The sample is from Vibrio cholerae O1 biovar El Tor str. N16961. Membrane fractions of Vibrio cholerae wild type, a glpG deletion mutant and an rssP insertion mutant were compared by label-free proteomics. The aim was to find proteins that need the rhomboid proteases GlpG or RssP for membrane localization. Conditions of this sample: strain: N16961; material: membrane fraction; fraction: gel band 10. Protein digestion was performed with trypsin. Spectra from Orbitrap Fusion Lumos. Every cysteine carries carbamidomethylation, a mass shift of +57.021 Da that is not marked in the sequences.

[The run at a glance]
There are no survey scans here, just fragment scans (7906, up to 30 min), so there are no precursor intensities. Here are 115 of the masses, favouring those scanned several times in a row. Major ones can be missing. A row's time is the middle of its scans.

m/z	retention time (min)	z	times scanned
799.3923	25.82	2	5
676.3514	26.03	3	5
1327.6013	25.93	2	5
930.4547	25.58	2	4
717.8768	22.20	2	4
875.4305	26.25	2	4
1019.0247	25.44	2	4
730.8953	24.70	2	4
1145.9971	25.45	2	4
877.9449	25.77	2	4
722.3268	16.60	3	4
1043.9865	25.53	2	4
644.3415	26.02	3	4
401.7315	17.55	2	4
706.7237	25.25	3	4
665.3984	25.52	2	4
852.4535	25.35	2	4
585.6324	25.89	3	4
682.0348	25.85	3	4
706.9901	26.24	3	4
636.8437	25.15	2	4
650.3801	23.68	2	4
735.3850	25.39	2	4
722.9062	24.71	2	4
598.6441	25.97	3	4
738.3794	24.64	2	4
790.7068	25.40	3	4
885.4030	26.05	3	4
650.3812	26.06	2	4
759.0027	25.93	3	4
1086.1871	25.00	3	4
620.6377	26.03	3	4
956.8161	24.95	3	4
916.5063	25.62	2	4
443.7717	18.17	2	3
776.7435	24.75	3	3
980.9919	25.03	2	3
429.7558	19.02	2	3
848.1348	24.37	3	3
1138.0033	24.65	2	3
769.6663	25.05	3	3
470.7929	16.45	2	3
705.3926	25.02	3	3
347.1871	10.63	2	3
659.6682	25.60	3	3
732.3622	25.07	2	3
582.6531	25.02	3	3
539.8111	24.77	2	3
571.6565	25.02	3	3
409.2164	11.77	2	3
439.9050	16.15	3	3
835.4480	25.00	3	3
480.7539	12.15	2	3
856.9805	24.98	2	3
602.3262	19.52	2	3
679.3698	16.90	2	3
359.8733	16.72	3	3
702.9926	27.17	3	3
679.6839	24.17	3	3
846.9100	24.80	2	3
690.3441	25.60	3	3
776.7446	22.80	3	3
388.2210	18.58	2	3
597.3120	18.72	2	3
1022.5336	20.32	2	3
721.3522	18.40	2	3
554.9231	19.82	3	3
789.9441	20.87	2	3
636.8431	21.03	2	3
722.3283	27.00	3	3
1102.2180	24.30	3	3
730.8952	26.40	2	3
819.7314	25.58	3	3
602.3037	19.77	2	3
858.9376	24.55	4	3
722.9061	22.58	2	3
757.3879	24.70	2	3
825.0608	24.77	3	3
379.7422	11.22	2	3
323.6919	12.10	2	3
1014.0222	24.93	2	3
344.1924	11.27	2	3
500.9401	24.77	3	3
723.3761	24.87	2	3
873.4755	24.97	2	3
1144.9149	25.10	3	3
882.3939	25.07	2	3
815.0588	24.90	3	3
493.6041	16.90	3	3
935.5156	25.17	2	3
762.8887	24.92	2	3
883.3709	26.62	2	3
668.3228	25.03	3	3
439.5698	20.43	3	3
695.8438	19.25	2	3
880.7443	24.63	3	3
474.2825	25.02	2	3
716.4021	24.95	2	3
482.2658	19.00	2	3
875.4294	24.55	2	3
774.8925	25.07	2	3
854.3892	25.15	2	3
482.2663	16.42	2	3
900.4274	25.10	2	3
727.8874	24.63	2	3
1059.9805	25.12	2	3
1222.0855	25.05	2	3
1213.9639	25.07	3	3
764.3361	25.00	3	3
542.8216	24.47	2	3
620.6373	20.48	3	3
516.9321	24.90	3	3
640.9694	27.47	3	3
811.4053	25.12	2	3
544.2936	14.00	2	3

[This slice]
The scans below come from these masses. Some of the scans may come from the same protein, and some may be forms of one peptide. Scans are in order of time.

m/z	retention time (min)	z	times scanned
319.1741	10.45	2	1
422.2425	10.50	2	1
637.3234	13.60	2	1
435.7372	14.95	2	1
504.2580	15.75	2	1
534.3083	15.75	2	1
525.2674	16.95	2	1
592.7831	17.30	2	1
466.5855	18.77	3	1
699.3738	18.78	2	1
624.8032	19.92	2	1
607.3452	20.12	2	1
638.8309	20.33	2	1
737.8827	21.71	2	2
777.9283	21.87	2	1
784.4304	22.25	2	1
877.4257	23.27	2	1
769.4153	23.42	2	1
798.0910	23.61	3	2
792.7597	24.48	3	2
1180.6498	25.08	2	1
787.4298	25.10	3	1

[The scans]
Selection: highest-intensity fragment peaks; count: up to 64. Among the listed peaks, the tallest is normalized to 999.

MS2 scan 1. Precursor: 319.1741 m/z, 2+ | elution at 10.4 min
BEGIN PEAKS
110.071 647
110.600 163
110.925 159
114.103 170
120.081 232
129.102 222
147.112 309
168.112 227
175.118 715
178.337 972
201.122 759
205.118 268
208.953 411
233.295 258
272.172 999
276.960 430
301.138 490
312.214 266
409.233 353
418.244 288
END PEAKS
Potential peptides: unassigned

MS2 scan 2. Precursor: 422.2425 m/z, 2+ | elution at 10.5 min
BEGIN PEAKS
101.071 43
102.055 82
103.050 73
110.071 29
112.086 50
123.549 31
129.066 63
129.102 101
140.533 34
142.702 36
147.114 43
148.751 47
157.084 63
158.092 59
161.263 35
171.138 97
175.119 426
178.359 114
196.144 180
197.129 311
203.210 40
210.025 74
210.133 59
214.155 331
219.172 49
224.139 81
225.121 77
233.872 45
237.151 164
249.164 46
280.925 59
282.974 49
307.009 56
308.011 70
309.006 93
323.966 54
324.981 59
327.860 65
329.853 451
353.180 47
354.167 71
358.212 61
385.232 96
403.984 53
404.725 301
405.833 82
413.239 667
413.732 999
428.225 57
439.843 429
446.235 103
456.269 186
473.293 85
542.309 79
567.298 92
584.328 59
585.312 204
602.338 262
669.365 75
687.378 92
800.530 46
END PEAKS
Potential peptides:
1. QIEAARR 80%
Source protein: Large ribosomal subunit protein uL16 (rplP, Q9KNZ1), if the peptide is right
Fragment ions: 413.732 = precursor-17^2+, 413.239 = precursor-18^2+, 175.119 = y1, 214.155 = a2, 602.338 = y5, 585.312 = y5-17, 456.269 = y4-17, 237.151 = y4^2+, 385.232 = y3-17, 473.293 = y4, 102.055 = immonium E, 224.139 = b2-18, 225.121 = b2-17, 669.365 = b6, 354.167 = b3-17, 358.212 = y6^2+, 584.328 = y5-18, 158.092 = y1-17, 428.225 = internal EAAR, 112.086 = immonium R-17, 353.180 = b3-18, 101.071 = a1

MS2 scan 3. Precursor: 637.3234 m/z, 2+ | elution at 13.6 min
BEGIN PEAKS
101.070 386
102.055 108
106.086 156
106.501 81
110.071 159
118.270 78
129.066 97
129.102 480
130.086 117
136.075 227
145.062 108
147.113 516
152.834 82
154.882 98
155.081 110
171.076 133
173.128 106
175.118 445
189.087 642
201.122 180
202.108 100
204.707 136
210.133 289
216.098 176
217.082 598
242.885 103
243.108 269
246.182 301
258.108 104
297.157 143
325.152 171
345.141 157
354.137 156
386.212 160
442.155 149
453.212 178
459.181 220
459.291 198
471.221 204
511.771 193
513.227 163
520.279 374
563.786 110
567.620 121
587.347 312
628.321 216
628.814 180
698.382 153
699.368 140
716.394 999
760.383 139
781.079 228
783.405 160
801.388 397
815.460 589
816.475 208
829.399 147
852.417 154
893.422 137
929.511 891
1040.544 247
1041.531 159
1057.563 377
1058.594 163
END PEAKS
Potential peptides:
1. SEQNVEQNVVK 99%
Source protein: DamX-related protein (VC_A0573, Q9KM16)
Fragment ions: 716.394 = y6, 929.511 = y8, 189.087 = a2, 217.082 = b2, 815.460 = y7, 147.113 = y1, 129.102 = y1-18, 101.070 = immonium Q, 1057.563 = y9, 520.279 = y9-18^2+, 587.347 = y5, 246.182 = y2, 243.108 = internal QN, 1040.544 = y9-17, 459.181 = b4, 628.321 = precursor-18^2+, 471.221 = internal EQNV, 459.291 = y4, 628.814 = precursor-17^2+, 345.141 = b3, 698.382 = y6-18, 442.155 = b4-17, 699.368 = y6-17, 130.086 = y1-17, 102.055 = immonium E, 258.108 = internal EQ

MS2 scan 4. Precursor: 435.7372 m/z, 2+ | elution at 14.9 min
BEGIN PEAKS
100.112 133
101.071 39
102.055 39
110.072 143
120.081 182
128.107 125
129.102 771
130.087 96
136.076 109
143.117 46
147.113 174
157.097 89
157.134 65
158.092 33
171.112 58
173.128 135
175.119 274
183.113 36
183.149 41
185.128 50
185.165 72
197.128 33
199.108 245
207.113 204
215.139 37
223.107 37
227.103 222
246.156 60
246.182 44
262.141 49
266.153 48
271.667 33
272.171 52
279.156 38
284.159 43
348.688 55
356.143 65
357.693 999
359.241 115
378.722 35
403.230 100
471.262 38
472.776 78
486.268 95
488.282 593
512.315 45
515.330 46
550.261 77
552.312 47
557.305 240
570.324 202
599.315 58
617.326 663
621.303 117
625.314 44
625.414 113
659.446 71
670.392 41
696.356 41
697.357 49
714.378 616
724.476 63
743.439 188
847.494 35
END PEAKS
Potential peptides:
1. GVPEELAR 99%
Source protein: Large ribosomal subunit protein uL16 (rplP, Q9KNZ1)
Fragment ions: 357.693 = y6^2+, 129.102 = a2, 617.326 = y5, 714.378 = y6, 488.282 = y4, 175.119 = y1, 199.108 = internal PE-28, 227.103 = internal PE, 359.241 = y3, 157.097 = b2, 356.143 = internal PEE, 157.134 = internal LA-28, 246.156 = y2, 599.315 = y5-18, 348.688 = y6-18^2+, 185.128 = internal LA, 697.357 = y6-17, 625.314 = b6, 696.356 = b7, 102.055 = immonium E, 197.128 = internal VP, 158.092 = y1-17

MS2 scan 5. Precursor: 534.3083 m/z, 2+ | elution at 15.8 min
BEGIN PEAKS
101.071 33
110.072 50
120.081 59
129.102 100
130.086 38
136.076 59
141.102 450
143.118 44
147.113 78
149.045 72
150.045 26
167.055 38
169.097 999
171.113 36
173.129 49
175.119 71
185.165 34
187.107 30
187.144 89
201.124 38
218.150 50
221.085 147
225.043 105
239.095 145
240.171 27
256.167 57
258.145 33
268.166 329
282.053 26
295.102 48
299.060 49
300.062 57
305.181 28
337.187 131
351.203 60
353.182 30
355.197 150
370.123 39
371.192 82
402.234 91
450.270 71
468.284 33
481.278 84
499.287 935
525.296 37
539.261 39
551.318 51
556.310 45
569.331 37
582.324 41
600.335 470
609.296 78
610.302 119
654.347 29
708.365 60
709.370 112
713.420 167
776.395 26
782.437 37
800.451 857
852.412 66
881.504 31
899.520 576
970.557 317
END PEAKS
Potential peptides:
1. PAVSITPPSAK 99%
Source protein: DamX-related protein (VC_A0573, Q9KM16)
Fragment ions: 169.097 = b2, 499.287 = y5, 800.451 = y8, 899.520 = y9, 600.335 = y6, 141.102 = a2, 268.166 = b3, 970.557 = y10, 713.420 = y7, 355.197 = b4, 337.187 = b4-18, 129.102 = y1-18, 402.234 = y4, 481.278 = y5-18, 147.113 = y1, 551.318 = b6-18, 218.150 = y2, 143.118 = internal AV-28, 582.324 = y6-18, 130.086 = y1-17, 201.124 = y2-17, 569.331 = b6, 782.437 = y8-18, 171.113 = internal AV, 468.284 = b5, 258.145 = internal AVS, 881.504 = y9-18, 353.182 = internal PPSA, 187.107 = internal VS, 305.181 = y3, 240.171 = a3

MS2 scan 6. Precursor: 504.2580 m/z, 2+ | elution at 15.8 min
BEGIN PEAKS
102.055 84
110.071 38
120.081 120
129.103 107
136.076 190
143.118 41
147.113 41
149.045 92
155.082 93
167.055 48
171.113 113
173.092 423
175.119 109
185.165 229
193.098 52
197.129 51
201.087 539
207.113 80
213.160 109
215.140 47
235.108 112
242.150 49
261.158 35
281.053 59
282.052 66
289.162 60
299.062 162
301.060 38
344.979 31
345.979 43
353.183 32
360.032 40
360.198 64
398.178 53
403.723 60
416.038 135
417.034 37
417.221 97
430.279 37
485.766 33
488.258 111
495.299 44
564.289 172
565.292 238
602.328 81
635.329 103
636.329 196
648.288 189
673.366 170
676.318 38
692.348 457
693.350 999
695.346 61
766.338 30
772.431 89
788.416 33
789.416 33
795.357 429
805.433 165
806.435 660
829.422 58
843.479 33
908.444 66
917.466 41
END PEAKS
Potential peptides:
1. VLFCQGGAR 99%
Source protein: Phosphoserine aminotransferase (serC, Q9KSU7)
Fragment ions: 795.357 = y7, 185.165 = a2, 648.288 = y6, 120.081 = immonium F, 488.258 = y5, 175.119 = y1, 213.160 = b2, 908.444 = y8, 360.198 = y4, 398.178 = y7^2+
Another precursor seems to contribute: AELGAFQNR/2 at m/z 503.26, with 201.087 = b2, 289.162 = y2, 417.221 = y3, 564.289 = y4, 635.329 = y5, 692.348 = y6, 805.433 = y7

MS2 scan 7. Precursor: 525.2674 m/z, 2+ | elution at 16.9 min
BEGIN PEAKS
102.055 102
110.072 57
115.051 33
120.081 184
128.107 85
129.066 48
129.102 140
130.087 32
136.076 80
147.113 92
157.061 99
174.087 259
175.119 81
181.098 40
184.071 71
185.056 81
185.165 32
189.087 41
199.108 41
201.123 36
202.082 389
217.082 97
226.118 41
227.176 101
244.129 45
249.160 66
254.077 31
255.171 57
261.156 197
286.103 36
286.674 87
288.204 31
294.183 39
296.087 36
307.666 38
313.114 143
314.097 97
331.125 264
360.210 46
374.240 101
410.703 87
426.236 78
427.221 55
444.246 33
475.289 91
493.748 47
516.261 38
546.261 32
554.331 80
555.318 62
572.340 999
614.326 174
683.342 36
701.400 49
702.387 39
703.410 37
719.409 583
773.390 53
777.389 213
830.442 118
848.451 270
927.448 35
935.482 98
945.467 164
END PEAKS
Potential peptides:
1. NSEFPTLNK 99%
Source protein: DamX-related protein (VC_A0573, Q9KM16)
Fragment ions: 572.340 = y5, 719.409 = y6, 202.082 = b2, 848.451 = y7, 331.125 = b3, 174.087 = a2, 261.156 = y2, 120.081 = immonium F, 313.114 = b3-18, 129.102 = y1-18, 830.442 = y7-18, 102.055 = immonium E, 374.240 = y3, 935.482 = y8, 314.097 = b3-17, 217.082 = internal SE, 147.113 = y1, 475.289 = y4, 286.674 = y5^2+, 185.056 = b2-17, 554.331 = y5-18, 426.236 = internal PTLN, 184.071 = b2-18, 555.318 = y5-17, 701.400 = y6-18, 360.210 = y6^2+, 244.129 = y2-17, 199.108 = internal PT, 189.087 = internal SE-28, 181.098 = internal PT-18, 702.387 = y6-17, 516.261 = precursor-18^2+, 130.087 = y1-17

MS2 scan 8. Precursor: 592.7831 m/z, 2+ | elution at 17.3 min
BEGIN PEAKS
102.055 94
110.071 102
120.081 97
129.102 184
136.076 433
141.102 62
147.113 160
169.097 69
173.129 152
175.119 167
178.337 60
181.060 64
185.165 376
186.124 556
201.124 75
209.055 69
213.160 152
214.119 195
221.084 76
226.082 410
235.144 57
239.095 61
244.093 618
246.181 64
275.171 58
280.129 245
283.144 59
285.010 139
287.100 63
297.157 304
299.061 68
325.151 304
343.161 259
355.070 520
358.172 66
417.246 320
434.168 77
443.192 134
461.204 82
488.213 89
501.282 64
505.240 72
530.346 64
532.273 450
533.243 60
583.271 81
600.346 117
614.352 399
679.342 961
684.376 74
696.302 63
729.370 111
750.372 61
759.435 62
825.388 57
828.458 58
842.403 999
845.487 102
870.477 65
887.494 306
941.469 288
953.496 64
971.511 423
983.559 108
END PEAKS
Potential peptides:
1. ENVYFDGNVK 99%
Source protein: Pyrimidine/purine nucleoside phosphorylase (ppnP, Q9KKY0)
Fragment ions: 842.403 = y7, 679.342 = y6, 244.093 = b2, 186.124 = internal NV-28, 532.273 = y5, 136.076 = immonium Y, 226.082 = b2-18, 417.246 = y4, 325.151 = b3-18, 941.469 = y8, 343.161 = b3, 214.119 = internal NV, 129.102 = y1-18, 147.113 = y1, 120.081 = immonium F, 102.055 = a1, 488.213 = b4-18, 434.168 = internal FDGN, 246.181 = y2, 287.100 = internal DGN

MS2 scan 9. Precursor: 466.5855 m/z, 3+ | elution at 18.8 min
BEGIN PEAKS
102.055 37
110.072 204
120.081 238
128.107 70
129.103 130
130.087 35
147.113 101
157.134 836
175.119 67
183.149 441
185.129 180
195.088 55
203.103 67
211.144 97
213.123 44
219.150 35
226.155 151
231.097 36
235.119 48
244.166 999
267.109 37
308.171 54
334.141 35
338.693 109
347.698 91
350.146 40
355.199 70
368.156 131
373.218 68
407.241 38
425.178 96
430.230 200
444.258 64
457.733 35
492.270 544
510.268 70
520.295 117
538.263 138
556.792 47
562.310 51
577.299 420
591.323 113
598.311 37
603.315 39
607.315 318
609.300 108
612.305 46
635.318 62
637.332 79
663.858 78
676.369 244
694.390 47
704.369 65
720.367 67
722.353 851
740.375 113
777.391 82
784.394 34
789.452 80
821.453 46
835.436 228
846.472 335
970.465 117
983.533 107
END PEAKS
Potential peptides:
1. ALTEHGIVFGEPK 99%
Source protein: Dihydrolipoyl dehydrogenase (lpd, Q9KPF6)
Fragment ions: 244.166 = y2, 157.134 = a2, 492.270 = y9^2+, 577.299 = y5, 846.472 = y8, 607.315 = y11^2+, 676.369 = y6, 120.081 = immonium F, 110.072 = immonium H, 430.230 = y4, 185.129 = b2, 226.155 = y2-18, 368.156 = internal TEH, 129.103 = y1-18, 609.300 = b6, 983.533 = y9, 147.113 = y1, 425.178 = internal TEHG, 789.452 = y7, 663.858 = y12^2+, 355.199 = y3-18, 203.103 = internal TE-28, 704.369 = b7-18, 195.088 = internal HG, 308.171 = internal HGI, 556.792 = y10^2+, 821.453 = b8, 350.146 = internal TEH-18, 407.241 = internal HGIV, 267.109 = internal EH, 102.055 = immonium E, 598.311 = y11-18^2+, 231.097 = internal TE, 334.141 = internal FGE, 130.087 = y1-17

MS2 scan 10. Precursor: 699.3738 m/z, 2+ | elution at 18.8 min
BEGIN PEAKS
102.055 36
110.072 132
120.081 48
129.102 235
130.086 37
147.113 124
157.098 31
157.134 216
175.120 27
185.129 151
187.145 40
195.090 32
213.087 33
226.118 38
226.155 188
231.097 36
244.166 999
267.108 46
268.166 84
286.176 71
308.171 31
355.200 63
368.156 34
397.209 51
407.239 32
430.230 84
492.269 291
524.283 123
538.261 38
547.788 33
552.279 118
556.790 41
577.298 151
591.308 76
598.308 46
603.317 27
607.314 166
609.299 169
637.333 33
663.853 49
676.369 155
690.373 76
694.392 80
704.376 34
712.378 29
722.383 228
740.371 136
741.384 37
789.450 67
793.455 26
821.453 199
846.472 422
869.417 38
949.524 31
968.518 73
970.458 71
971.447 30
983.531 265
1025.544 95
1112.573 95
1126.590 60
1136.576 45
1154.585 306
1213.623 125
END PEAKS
Same neutral mass as scan 9, at another charge and at about the same time. The peaks in common include that scan's y6, y7, y8, y9, y9^2+, y10^2+, y11^2+ and y12^2+.
Potential peptides:
1. ALTEHGIVFGEPK 99%
Source protein: Dihydrolipoyl dehydrogenase (lpd, Q9KPF6)
Fragment ions: 244.166 = y2, 846.472 = y8, 1154.585 = b11, 492.269 = y9^2+, 983.531 = y9, 129.102 = y1-18, 722.383 = b7, 157.134 = a2, 821.453 = b8, 226.155 = y2-18, 609.299 = b6, 607.314 = y11^2+, 676.369 = y6, 577.298 = y5, 185.129 = b2, 110.072 = immonium H, 1213.623 = y11, 147.113 = y1, 524.283 = a5, 552.279 = b5, 1025.544 = b10, 1112.573 = y10, 430.230 = y4, 268.166 = b3-18, 694.392 = a7, 690.373 = precursor-18^2+, 968.518 = b9, 286.176 = b3, 789.450 = y7, 355.200 = y3-18, 1126.590 = a11, 397.209 = b4-18, 663.853 = y12^2+, 120.081 = immonium F, 598.308 = y11-18^2+, 267.108 = internal EH, 1136.576 = b11-18, 556.790 = y10^2+, 130.086 = y1-17, 231.097 = internal TE, 102.055 = immonium E, 704.376 = b7-18, 368.156 = internal TEH, 213.087 = internal TE-18, 547.788 = y10-18^2+, 407.239 = internal HGIV, 308.171 = internal HGI, 793.455 = a8

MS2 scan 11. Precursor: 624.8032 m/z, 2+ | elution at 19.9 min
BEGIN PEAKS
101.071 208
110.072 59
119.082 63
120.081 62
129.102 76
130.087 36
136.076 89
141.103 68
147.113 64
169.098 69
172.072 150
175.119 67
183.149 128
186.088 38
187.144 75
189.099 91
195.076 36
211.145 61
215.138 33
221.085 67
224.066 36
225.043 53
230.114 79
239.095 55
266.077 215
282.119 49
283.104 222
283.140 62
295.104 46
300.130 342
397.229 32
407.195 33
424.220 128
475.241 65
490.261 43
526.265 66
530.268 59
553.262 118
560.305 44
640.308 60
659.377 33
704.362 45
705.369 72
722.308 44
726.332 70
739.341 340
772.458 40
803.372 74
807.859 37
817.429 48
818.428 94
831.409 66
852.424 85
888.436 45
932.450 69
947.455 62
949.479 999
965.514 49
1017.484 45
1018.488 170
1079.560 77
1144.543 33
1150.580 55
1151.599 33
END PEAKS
Potential peptides:
1. NGQPIWENYK 99%
Source protein: DamX-related protein (VC_A0573, Q9KM16)
Fragment ions: 949.479 = y7, 300.130 = b3, 739.341 = y5, 283.104 = b3-17, 101.071 = immonium Q, 172.072 = b2, 424.220 = y3, 183.149 = internal PI-28, 553.262 = y4, 136.076 = immonium Y, 852.424 = y6, 129.102 = y1-18, 803.372 = internal PIWENY, 932.450 = y7-17, 526.265 = internal PIWE, 475.241 = y7^2+, 147.113 = y1, 283.140 = internal GQP, 211.145 = internal PI, 640.308 = internal PIWEN, 530.268 = y8-18^2+, 282.119 = b3-18, 722.308 = y5-17, 186.088 = internal GQ, 130.087 = y1-17, 407.195 = y3-17

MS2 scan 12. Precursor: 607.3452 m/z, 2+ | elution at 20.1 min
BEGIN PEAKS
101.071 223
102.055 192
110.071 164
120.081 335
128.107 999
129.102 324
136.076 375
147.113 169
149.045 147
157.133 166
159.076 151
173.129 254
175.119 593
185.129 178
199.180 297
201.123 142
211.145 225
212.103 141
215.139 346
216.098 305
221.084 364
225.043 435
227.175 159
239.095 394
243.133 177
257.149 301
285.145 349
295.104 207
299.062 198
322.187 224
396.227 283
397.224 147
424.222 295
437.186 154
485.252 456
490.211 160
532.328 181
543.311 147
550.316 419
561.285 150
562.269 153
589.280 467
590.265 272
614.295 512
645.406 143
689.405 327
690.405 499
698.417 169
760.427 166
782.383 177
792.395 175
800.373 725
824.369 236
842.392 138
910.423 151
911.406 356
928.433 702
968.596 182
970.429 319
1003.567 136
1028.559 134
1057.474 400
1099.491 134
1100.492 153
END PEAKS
Potential peptides: unidentified

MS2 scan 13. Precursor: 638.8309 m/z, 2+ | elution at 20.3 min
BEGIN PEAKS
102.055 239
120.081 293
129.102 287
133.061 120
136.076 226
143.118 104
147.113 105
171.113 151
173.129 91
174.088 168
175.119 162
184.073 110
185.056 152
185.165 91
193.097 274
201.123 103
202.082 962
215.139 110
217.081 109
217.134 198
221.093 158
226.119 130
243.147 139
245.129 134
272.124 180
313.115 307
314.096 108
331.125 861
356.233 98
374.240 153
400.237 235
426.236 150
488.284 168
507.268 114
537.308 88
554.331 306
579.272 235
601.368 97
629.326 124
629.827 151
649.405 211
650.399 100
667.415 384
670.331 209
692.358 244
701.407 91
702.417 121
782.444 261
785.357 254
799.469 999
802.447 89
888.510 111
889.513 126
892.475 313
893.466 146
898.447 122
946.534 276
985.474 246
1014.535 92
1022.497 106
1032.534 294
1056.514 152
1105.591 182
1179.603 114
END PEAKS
Against scan 7, the neutral mass is about 227.13 Da heavier. Shared peaks include scan 7's b2 and b3. Shifted by that mass: scan 7's y1 to 374.240 (y3 here), y2 to 488.284 (y4 here), y3 to 601.368 (y5 here), y4 to 702.417 (y6 here), y5 to 799.469 (y7 here).
Potential peptides:
1. NSEFPTLNKLN 99%
Source protein: DamX-related protein (VC_A0573, Q9KM16)
Fragment ions: 799.469 = y7, 202.082 = b2, 331.125 = b3, 667.415 = internal PTLNKL, 313.115 = b3-18, 554.331 = internal PTLNK, 120.081 = immonium F, 946.534 = y8, 782.444 = y7-17, 102.055 = immonium E, 400.237 = y7^2+, 217.134 = internal FP-28, 488.284 = y4, 174.088 = a2, 374.240 = y3, 185.056 = b2-17, 629.827 = precursor-18^2+, 426.236 = internal PTLN, 243.147 = internal NK, 245.129 = internal FP, 702.417 = y6, 133.061 = y1, 215.139 = internal TL, 184.073 = b2-18, 217.081 = internal SE, 314.096 = b3-17, 356.233 = y3-18, 601.368 = y5
Another precursor seems to contribute: GYASLDYGFQR/2 at m/z 638.80, with 175.119 = y1, 221.093 = b2, 507.268 = y4, 670.331 = y5, 785.357 = y6, 898.447 = y7, 985.474 = y8, 1056.514 = y9

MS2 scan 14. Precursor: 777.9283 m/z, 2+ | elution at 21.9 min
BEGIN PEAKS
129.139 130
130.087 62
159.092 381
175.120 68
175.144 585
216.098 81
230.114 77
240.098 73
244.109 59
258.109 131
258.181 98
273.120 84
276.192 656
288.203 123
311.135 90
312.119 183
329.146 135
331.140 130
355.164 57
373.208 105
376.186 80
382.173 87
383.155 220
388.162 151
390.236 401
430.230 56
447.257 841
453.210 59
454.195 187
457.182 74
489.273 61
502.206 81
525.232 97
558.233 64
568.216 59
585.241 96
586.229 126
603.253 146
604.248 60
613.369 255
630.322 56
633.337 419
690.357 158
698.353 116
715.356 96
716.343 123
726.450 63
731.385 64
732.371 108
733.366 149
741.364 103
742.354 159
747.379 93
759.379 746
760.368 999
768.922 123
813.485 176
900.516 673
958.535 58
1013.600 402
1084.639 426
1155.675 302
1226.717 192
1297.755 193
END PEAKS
Potential peptides:
1. QEAAAAISSLPVELR 99%
Source protein: DamX-related protein (VC_A0573, Q9KM16)
Fragment ions: 900.516 = y8, 1084.639 = y10, 1013.600 = y9, 1155.675 = y11, 613.369 = y5, 383.155 = b4-17, 1297.755 = y13, 1226.717 = y12, 454.195 = b5-17, 312.119 = b3-17, 813.485 = y7, 329.146 = b3, 258.109 = b2, 768.922 = precursor-18^2+, 288.203 = y2, 525.232 = b6-17, 311.135 = b3-18, 382.173 = b4-18, 230.114 = a2, 240.098 = b2-18, 175.120 = y1, 726.450 = y6, 453.210 = b5-18

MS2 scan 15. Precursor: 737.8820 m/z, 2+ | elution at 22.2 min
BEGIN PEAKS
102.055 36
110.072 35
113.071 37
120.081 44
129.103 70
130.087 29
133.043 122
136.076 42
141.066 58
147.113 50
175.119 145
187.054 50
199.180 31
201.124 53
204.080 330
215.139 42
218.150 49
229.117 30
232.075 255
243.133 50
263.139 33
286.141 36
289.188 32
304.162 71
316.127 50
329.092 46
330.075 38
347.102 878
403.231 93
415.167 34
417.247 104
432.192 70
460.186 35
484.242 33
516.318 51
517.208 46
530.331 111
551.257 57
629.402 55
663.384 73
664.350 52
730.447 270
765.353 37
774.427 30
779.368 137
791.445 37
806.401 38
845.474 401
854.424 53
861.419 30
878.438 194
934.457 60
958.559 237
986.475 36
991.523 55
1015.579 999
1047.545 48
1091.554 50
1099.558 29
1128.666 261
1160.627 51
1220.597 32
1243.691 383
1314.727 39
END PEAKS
Potential peptides:
1. CADLGLDTVIIER 99%
Source protein: Dihydrolipoyl dehydrogenase (lpd, Q9KPF6)
Fragment ions: 1015.579 = y9, 347.102 = b3, 845.474 = y7, 1243.691 = y11, 204.080 = a2, 730.447 = y6, 1128.666 = y10, 232.075 = b2, 958.559 = y8, 175.119 = y1, 133.043 = a1, 530.331 = y4, 417.247 = y3, 304.162 = y2, 432.192 = a4, 629.402 = y5, 201.124 = internal TV, 243.133 = internal IE, 517.208 = b5, 329.092 = b3-18, 215.139 = internal IE-28, 1314.727 = y12, 286.141 = internal DLG, 102.055 = immonium E, 460.186 = b4, 229.117 = internal DL
Another precursor seems to contribute: WELLQQVDTSTR/2 at m/z 738.38, with 806.401 = y7, 934.457 = y8, 1047.545 = y9, 1160.627 = y10

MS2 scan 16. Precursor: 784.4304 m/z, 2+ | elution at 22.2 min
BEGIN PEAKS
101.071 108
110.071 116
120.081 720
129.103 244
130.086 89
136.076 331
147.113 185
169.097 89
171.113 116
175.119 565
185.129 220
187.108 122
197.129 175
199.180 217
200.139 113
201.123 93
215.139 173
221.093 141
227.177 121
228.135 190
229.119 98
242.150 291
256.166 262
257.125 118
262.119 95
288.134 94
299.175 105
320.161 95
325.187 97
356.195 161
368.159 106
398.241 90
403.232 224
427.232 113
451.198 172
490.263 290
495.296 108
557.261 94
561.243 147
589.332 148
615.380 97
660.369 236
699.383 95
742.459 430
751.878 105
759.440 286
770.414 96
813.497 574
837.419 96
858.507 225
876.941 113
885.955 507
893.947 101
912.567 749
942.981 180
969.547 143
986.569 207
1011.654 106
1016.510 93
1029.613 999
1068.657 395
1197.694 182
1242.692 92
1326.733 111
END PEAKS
Potential peptides:
1. YGFTIQVVAVGAQSK 99%
Source protein: DamX-related protein (VC_A0573, Q9KM16)
Fragment ions: 120.081 = immonium F, 136.076 = immonium Y, 490.263 = y5, 759.440 = y8, 129.103 = y1-18, 660.369 = y7, 858.507 = y9, 986.569 = y10, 228.135 = internal AVG, 147.113 = y1, 451.198 = b4-18, 356.195 = internal VGAQ, 589.332 = y6, 969.547 = y10-17, 221.093 = b2, 257.125 = internal GAQ, 101.071 = immonium Q, 368.159 = b3, 299.175 = internal AVGA, 398.241 = internal QVVA, 130.086 = y1-17

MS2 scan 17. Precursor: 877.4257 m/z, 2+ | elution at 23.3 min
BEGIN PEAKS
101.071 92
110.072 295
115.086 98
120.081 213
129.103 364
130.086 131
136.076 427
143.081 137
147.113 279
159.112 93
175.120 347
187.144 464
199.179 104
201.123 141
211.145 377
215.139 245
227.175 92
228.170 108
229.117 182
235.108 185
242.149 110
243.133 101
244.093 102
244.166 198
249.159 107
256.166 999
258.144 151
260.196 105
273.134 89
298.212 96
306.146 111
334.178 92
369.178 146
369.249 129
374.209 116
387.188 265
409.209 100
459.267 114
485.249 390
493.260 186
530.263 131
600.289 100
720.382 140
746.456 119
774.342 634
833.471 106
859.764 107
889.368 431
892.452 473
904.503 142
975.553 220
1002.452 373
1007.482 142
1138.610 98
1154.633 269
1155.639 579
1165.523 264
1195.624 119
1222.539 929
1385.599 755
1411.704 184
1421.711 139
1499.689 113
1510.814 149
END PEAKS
Potential peptides:
1. AALLYGYIDSSDFYR 99%
Source protein: Phosphoserine aminotransferase (serC, Q9KSU7)
Fragment ions: 256.166 = b3, 1222.539 = y10, 1385.599 = y11, 774.342 = y6, 889.368 = y7, 136.076 = immonium Y, 485.249 = y3, 1002.452 = y8, 175.120 = y1, 1165.523 = y9, 120.081 = immonium F, 229.117 = internal ID, 201.123 = internal ID-28, 143.081 = b2, 369.249 = b4, 228.170 = a3, 199.179 = internal LL-28, 115.086 = a2, 298.212 = internal ALL, 227.175 = internal LL, 334.178 = internal LYG

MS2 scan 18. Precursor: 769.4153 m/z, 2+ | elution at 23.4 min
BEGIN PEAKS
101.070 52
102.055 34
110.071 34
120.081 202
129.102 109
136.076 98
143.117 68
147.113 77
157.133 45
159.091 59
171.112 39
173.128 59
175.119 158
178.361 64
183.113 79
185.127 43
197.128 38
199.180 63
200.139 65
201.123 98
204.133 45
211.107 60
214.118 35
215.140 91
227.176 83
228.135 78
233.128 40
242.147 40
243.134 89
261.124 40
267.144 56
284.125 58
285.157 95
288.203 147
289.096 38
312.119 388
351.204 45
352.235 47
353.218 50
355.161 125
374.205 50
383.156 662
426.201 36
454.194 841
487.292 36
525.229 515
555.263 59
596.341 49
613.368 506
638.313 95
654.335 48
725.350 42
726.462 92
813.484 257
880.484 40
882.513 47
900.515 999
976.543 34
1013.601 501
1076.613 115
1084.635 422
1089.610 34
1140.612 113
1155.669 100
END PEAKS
Compared with scan 14, this peptide measures about 17.03 Da lighter. Shared peaks include that scan's y1, y2, y5, y7, y8, y9, y10 and y11. Moved by the same mass: scan 14's b3 to 312.119.
Potential peptides:
1. (-17.03)-QEAAAAISSLPVELR 99%
Source protein: DamX-related protein (VC_A0573, Q9KM16)
Fragment ions: 900.515 = y8, 454.194 = b5, 383.156 = b4, 525.229 = b6, 613.368 = y5, 1013.601 = y9, 1084.635 = y10, 312.119 = b3, 813.484 = y7, 175.119 = y1, 288.203 = y2, 355.161 = a4, 1155.669 = y11, 201.123 = internal IS, 638.313 = b7, 285.157 = internal AAAA, 215.140 = internal EL-28, 243.134 = internal EL, 183.113 = internal IS-18, 173.128 = internal IS-28, 284.125 = a3, 101.070 = immonium Q, 596.341 = y5-17, 882.513 = y8-18, 157.133 = internal AI-28, 185.127 = internal AI, 725.350 = b8, 197.128 = internal PV, 426.201 = a5, 214.118 = internal AAA, 102.055 = immonium E

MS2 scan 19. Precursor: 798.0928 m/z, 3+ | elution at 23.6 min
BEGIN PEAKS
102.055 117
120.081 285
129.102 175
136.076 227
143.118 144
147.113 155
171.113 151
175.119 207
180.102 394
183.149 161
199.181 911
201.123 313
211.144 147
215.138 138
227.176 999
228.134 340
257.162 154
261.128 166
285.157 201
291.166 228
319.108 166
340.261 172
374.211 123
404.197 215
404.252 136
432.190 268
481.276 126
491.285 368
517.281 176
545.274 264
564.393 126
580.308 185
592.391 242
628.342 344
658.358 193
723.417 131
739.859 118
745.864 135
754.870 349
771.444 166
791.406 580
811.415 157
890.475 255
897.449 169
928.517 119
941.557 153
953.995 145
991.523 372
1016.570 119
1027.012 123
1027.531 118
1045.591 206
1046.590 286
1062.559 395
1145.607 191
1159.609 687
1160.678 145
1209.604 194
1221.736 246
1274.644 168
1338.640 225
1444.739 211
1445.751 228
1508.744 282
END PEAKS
Potential peptides:
1. LLIM(+15.99)GGGIIGLEM(+15.99)ATVYHSLGSK 99%
Source protein: Dihydrolipoyl dehydrogenase (lpd, Q9KPF6)
Fragment ions: 227.176 = b2, 199.181 = a2, 791.406 = y7, 1062.559 = y10, 991.523 = y9, 491.285 = y5, 754.870 = y14^2+, 628.342 = y6, 228.134 = internal GGI, 201.123 = internal TV, 1508.744 = y14, 890.475 = y8, 291.166 = y3, 1445.751 = y14-64 M+1, 136.076 = immonium Y, 1338.640 = y12, 1444.739 = y14-64, 285.157 = internal GGGI, 1209.604 = y11, 658.358 = b7, 129.102 = y1-18, 340.261 = b3, 1274.644 = y12-64, 261.128 = internal IM(+15.99), 771.444 = b8, 319.108 = internal M(+15.99)GGG, 811.415 = y15^2+, 147.113 = y1, 941.557 = b10, 171.113 = internal GI, 143.118 = internal GI-28, 404.252 = y4, 745.864 = y14-18^2+, 1027.012 = y20^2+, 374.211 = internal LIM(+15.99), 102.055 = immonium E

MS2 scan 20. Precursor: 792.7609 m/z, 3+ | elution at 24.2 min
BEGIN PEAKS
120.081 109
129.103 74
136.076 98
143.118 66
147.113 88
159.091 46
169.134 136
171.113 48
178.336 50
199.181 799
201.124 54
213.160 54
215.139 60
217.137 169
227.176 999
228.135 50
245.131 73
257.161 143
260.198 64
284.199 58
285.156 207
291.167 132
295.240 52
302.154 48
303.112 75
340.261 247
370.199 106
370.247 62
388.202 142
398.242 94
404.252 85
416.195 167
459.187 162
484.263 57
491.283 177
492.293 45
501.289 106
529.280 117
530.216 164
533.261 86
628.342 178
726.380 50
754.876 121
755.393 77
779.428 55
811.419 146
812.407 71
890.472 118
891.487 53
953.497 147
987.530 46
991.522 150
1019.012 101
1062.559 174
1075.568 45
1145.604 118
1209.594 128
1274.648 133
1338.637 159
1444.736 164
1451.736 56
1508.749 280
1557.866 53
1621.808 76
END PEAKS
Compared with scan 19, this peptide measures about 16.00 Da lighter. The peaks in common include that scan's y8, y9, y10, y11, y12, y14, y14^2+ and y15^2+. Shifted by that mass, divided by the ion's charge: scan 19's y20^2+ to 1019.012.
Potential peptides:
1. LLIMGGGIIGLEM(+15.99)ATVYHSLGSK 99%
Source protein: Dihydrolipoyl dehydrogenase (lpd, Q9KPF6)
Fragment ions: 227.176 = b2, 199.181 = a2, 1508.749 = y14, 340.261 = b3, 285.156 = internal GGGI, 628.342 = y6, 491.283 = y5, 1062.559 = y10, 217.137 = internal IM-28, 1444.736 = y14-64, 1338.637 = y12, 991.522 = y9, 953.497 = y19^2+, 811.419 = y15^2+, 1274.648 = y12-64, 291.167 = y3, 1209.594 = y11, 754.876 = y14^2+, 890.472 = y8, 1145.604 = y11-64, 1019.012 = y20^2+, 136.076 = immonium Y, 147.113 = y1, 404.252 = y4, 303.112 = internal MGGG, 129.103 = y1-18, 245.131 = internal IM, 143.118 = internal GI-28, 284.199 = internal GII, 201.124 = internal TV, 228.135 = internal GGI, 171.113 = internal GI, 302.154 = internal IMG

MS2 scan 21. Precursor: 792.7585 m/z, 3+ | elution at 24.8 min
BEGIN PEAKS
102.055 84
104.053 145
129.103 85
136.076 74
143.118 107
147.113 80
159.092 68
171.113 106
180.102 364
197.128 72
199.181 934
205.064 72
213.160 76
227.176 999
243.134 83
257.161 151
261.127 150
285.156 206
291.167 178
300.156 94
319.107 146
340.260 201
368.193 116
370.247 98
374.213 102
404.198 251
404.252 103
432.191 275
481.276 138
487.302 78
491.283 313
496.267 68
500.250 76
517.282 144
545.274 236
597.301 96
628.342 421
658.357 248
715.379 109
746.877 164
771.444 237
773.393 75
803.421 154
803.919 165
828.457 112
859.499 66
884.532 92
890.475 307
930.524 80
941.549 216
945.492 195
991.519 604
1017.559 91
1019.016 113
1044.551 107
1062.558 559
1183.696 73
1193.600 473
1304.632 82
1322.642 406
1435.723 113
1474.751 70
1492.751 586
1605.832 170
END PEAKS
Same precursor as scan 20. A modification may sit on another residue here, which would move the fragments between the two sites. Recurring here: that scan's y3, y4, y5, y6, y8, y9, y10 and y20^2+.
Potential peptides:
1. LLIM(+15.99)GGGIIGLEMATVYHSLGSK 99%
Source protein: Dihydrolipoyl dehydrogenase (lpd, Q9KPF6)
Fragment ions: 227.176 = b2, 199.181 = a2, 991.519 = y9, 1492.751 = y14, 1062.558 = y10, 1193.600 = y11, 628.342 = y6, 1322.642 = y12, 491.283 = y5, 890.475 = y8, 658.357 = b7, 771.444 = b8, 941.549 = b10, 285.156 = internal GGGI, 340.260 = b3, 945.492 = y19^2+, 291.167 = y3, 1605.832 = y15, 803.919 = y15^2+ M+1, 746.877 = y14^2+, 803.421 = y15^2+, 261.127 = internal IM(+15.99), 319.107 = internal M(+15.99)GGG, 104.053 = immonium M, 1435.723 = y13, 1019.016 = y20^2+, 143.118 = internal GI-28, 1044.551 = y10-18, 171.113 = internal GI, 404.252 = y4, 374.213 = internal LIM(+15.99), 597.301 = y11^2+, 300.156 = internal GLE, 884.532 = b9, 129.103 = y1-18, 102.055 = immonium E, 243.134 = internal LE, 1304.632 = y12-18, 147.113 = y1, 773.393 = y7-18, 136.076 = immonium Y, 205.064 = internal M(+15.99)G, 1474.751 = y14-18, 496.267 = y9^2+

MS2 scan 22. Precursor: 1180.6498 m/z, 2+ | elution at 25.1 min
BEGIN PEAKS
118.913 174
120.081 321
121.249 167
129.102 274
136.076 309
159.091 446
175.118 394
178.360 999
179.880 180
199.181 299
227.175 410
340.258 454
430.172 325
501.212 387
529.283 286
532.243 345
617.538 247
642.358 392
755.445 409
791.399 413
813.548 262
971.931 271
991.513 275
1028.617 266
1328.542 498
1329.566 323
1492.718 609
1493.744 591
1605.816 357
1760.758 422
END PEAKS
Against scan 21, this peptide measures about 15.97 Da lighter. Recurring here: that scan's b2, b3, y9, y14 and y15.
Potential peptides:
1. LLIMGGGIIGLEMATVYHSLGSK 90%
Source protein: Dihydrolipoyl dehydrogenase (lpd, Q9KPF6)
Fragment ions: 1492.718 = y14, 340.258 = b3, 791.399 = y7, 227.175 = b2, 755.445 = b8, 642.358 = b7, 1605.816 = y15, 136.076 = immonium Y, 199.181 = a2, 991.513 = y9, 129.102 = y1-18

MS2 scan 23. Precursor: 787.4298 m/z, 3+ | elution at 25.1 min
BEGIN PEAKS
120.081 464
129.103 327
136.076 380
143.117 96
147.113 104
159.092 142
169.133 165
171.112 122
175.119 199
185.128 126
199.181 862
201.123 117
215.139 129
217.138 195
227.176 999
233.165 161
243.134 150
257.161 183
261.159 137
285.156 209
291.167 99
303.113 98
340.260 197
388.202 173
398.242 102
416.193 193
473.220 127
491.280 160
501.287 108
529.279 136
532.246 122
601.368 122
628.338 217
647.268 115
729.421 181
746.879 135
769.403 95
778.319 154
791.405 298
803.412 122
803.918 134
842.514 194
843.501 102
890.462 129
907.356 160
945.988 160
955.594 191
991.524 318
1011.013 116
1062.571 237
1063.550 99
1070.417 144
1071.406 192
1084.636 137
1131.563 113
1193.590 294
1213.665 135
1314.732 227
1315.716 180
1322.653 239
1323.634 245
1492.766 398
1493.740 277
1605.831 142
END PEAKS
Same neutral mass as scan 22, in a different charge state and at about the same time. The peaks in common include scan 22's b2, b3, y7, y9 and y15.
Potential peptides:
1. LLIMGGGIIGLEMATVYHSLGSK 99%
Source protein: Dihydrolipoyl dehydrogenase (lpd, Q9KPF6)
Fragment ions: 227.176 = b2, 199.181 = a2, 1492.766 = y14, 136.076 = immonium Y, 129.103 = y1-18, 991.524 = y9, 791.405 = y7, 1193.590 = y11, 1322.653 = y12, 1062.571 = y10, 628.338 = y6, 285.156 = internal GGGI, 340.260 = b3, 491.280 = y5, 243.134 = internal LE, 1605.831 = y15, 746.879 = y14^2+, 803.918 = y15^2+ M+1, 890.462 = y8, 215.139 = internal LE-28, 171.112 = internal GI, 803.412 = y15^2+, 201.123 = internal TV, 1011.013 = y20^2+, 147.113 = y1, 291.167 = y3, 303.113 = internal MGGG, 143.117 = internal GI-28
Another precursor seems to contribute: FLTEEIIQAIIER/2 at m/z 787.94, with 175.119 = y1, 261.159 = b2, 601.368 = y5, 729.421 = y6, 842.514 = y7, 955.594 = y8, 1084.636 = y9, 1314.732 = y11

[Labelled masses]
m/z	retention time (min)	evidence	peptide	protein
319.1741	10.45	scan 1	no label	-
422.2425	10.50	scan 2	QIEAARR (uncertain)	rplP, if the peptide is right
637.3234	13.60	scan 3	SEQNVEQNVVK	DamX-related protein (Q9KM16)
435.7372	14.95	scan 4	GVPEELAR	rplP
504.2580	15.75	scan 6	VLFCQGGAR	serC
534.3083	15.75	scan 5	PAVSITPPSAK	DamX-related protein (Q9KM16)
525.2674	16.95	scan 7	NSEFPTLNK	DamX-related protein (Q9KM16)
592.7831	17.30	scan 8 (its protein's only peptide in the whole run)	ENVYFDGNVK	ppnP (rests on one peptide)
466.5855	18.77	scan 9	ALTEHGIVFGEPK	lpd
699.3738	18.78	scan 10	ALTEHGIVFGEPK	lpd
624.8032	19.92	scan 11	NGQPIWENYK	DamX-related protein (Q9KM16)
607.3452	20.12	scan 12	no label	-
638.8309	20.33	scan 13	NSEFPTLNKLN	DamX-related protein (Q9KM16)
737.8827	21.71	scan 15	CADLGLDTVIIER	lpd
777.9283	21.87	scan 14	QEAAAAISSLPVELR	DamX-related protein (Q9KM16)
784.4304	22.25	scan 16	YGFTIQVVAVGAQSK	DamX-related protein (Q9KM16)
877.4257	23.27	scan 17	AALLYGYIDSSDFYR	serC
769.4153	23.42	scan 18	(-17.03)-QEAAAAISSLPVELR	DamX-related protein (Q9KM16)
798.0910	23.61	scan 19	LLIM(+15.99)GGGIIGLEM(+15.99)ATVYHSLGSK	lpd
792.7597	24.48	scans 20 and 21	LLIM(+15.99)GGGIIGLEMATVYHSLGSK	lpd
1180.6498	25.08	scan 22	LLIMGGGIIGLEMATVYHSLGSK	lpd
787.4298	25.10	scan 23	LLIMGGGIIGLEMATVYHSLGSK	lpd

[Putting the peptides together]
- Scans 3, 5, 7, 11, 13, 14, 16 and 18: 7 peptides of DamX-related protein (VC_A0573, Q9KM16). These scans cover residues 58-68, 86-96, 104-118, 129-138, 157-171 and 185-195 of its 195 residues.
- Scans 6 and 17: 2 peptides of Phosphoserine aminotransferase (serC, Q9KSU7). These scans cover residues 73-81 and 275-289 of its 364 residues.
- Scans 9, 10, 15, 19, 20, 21, 22 and 23: 3 peptides of Dihydrolipoyl dehydrogenase (lpd, Q9KPF6). These scans cover residues 25-37, 68-80 and 178-200 of its 475 residues.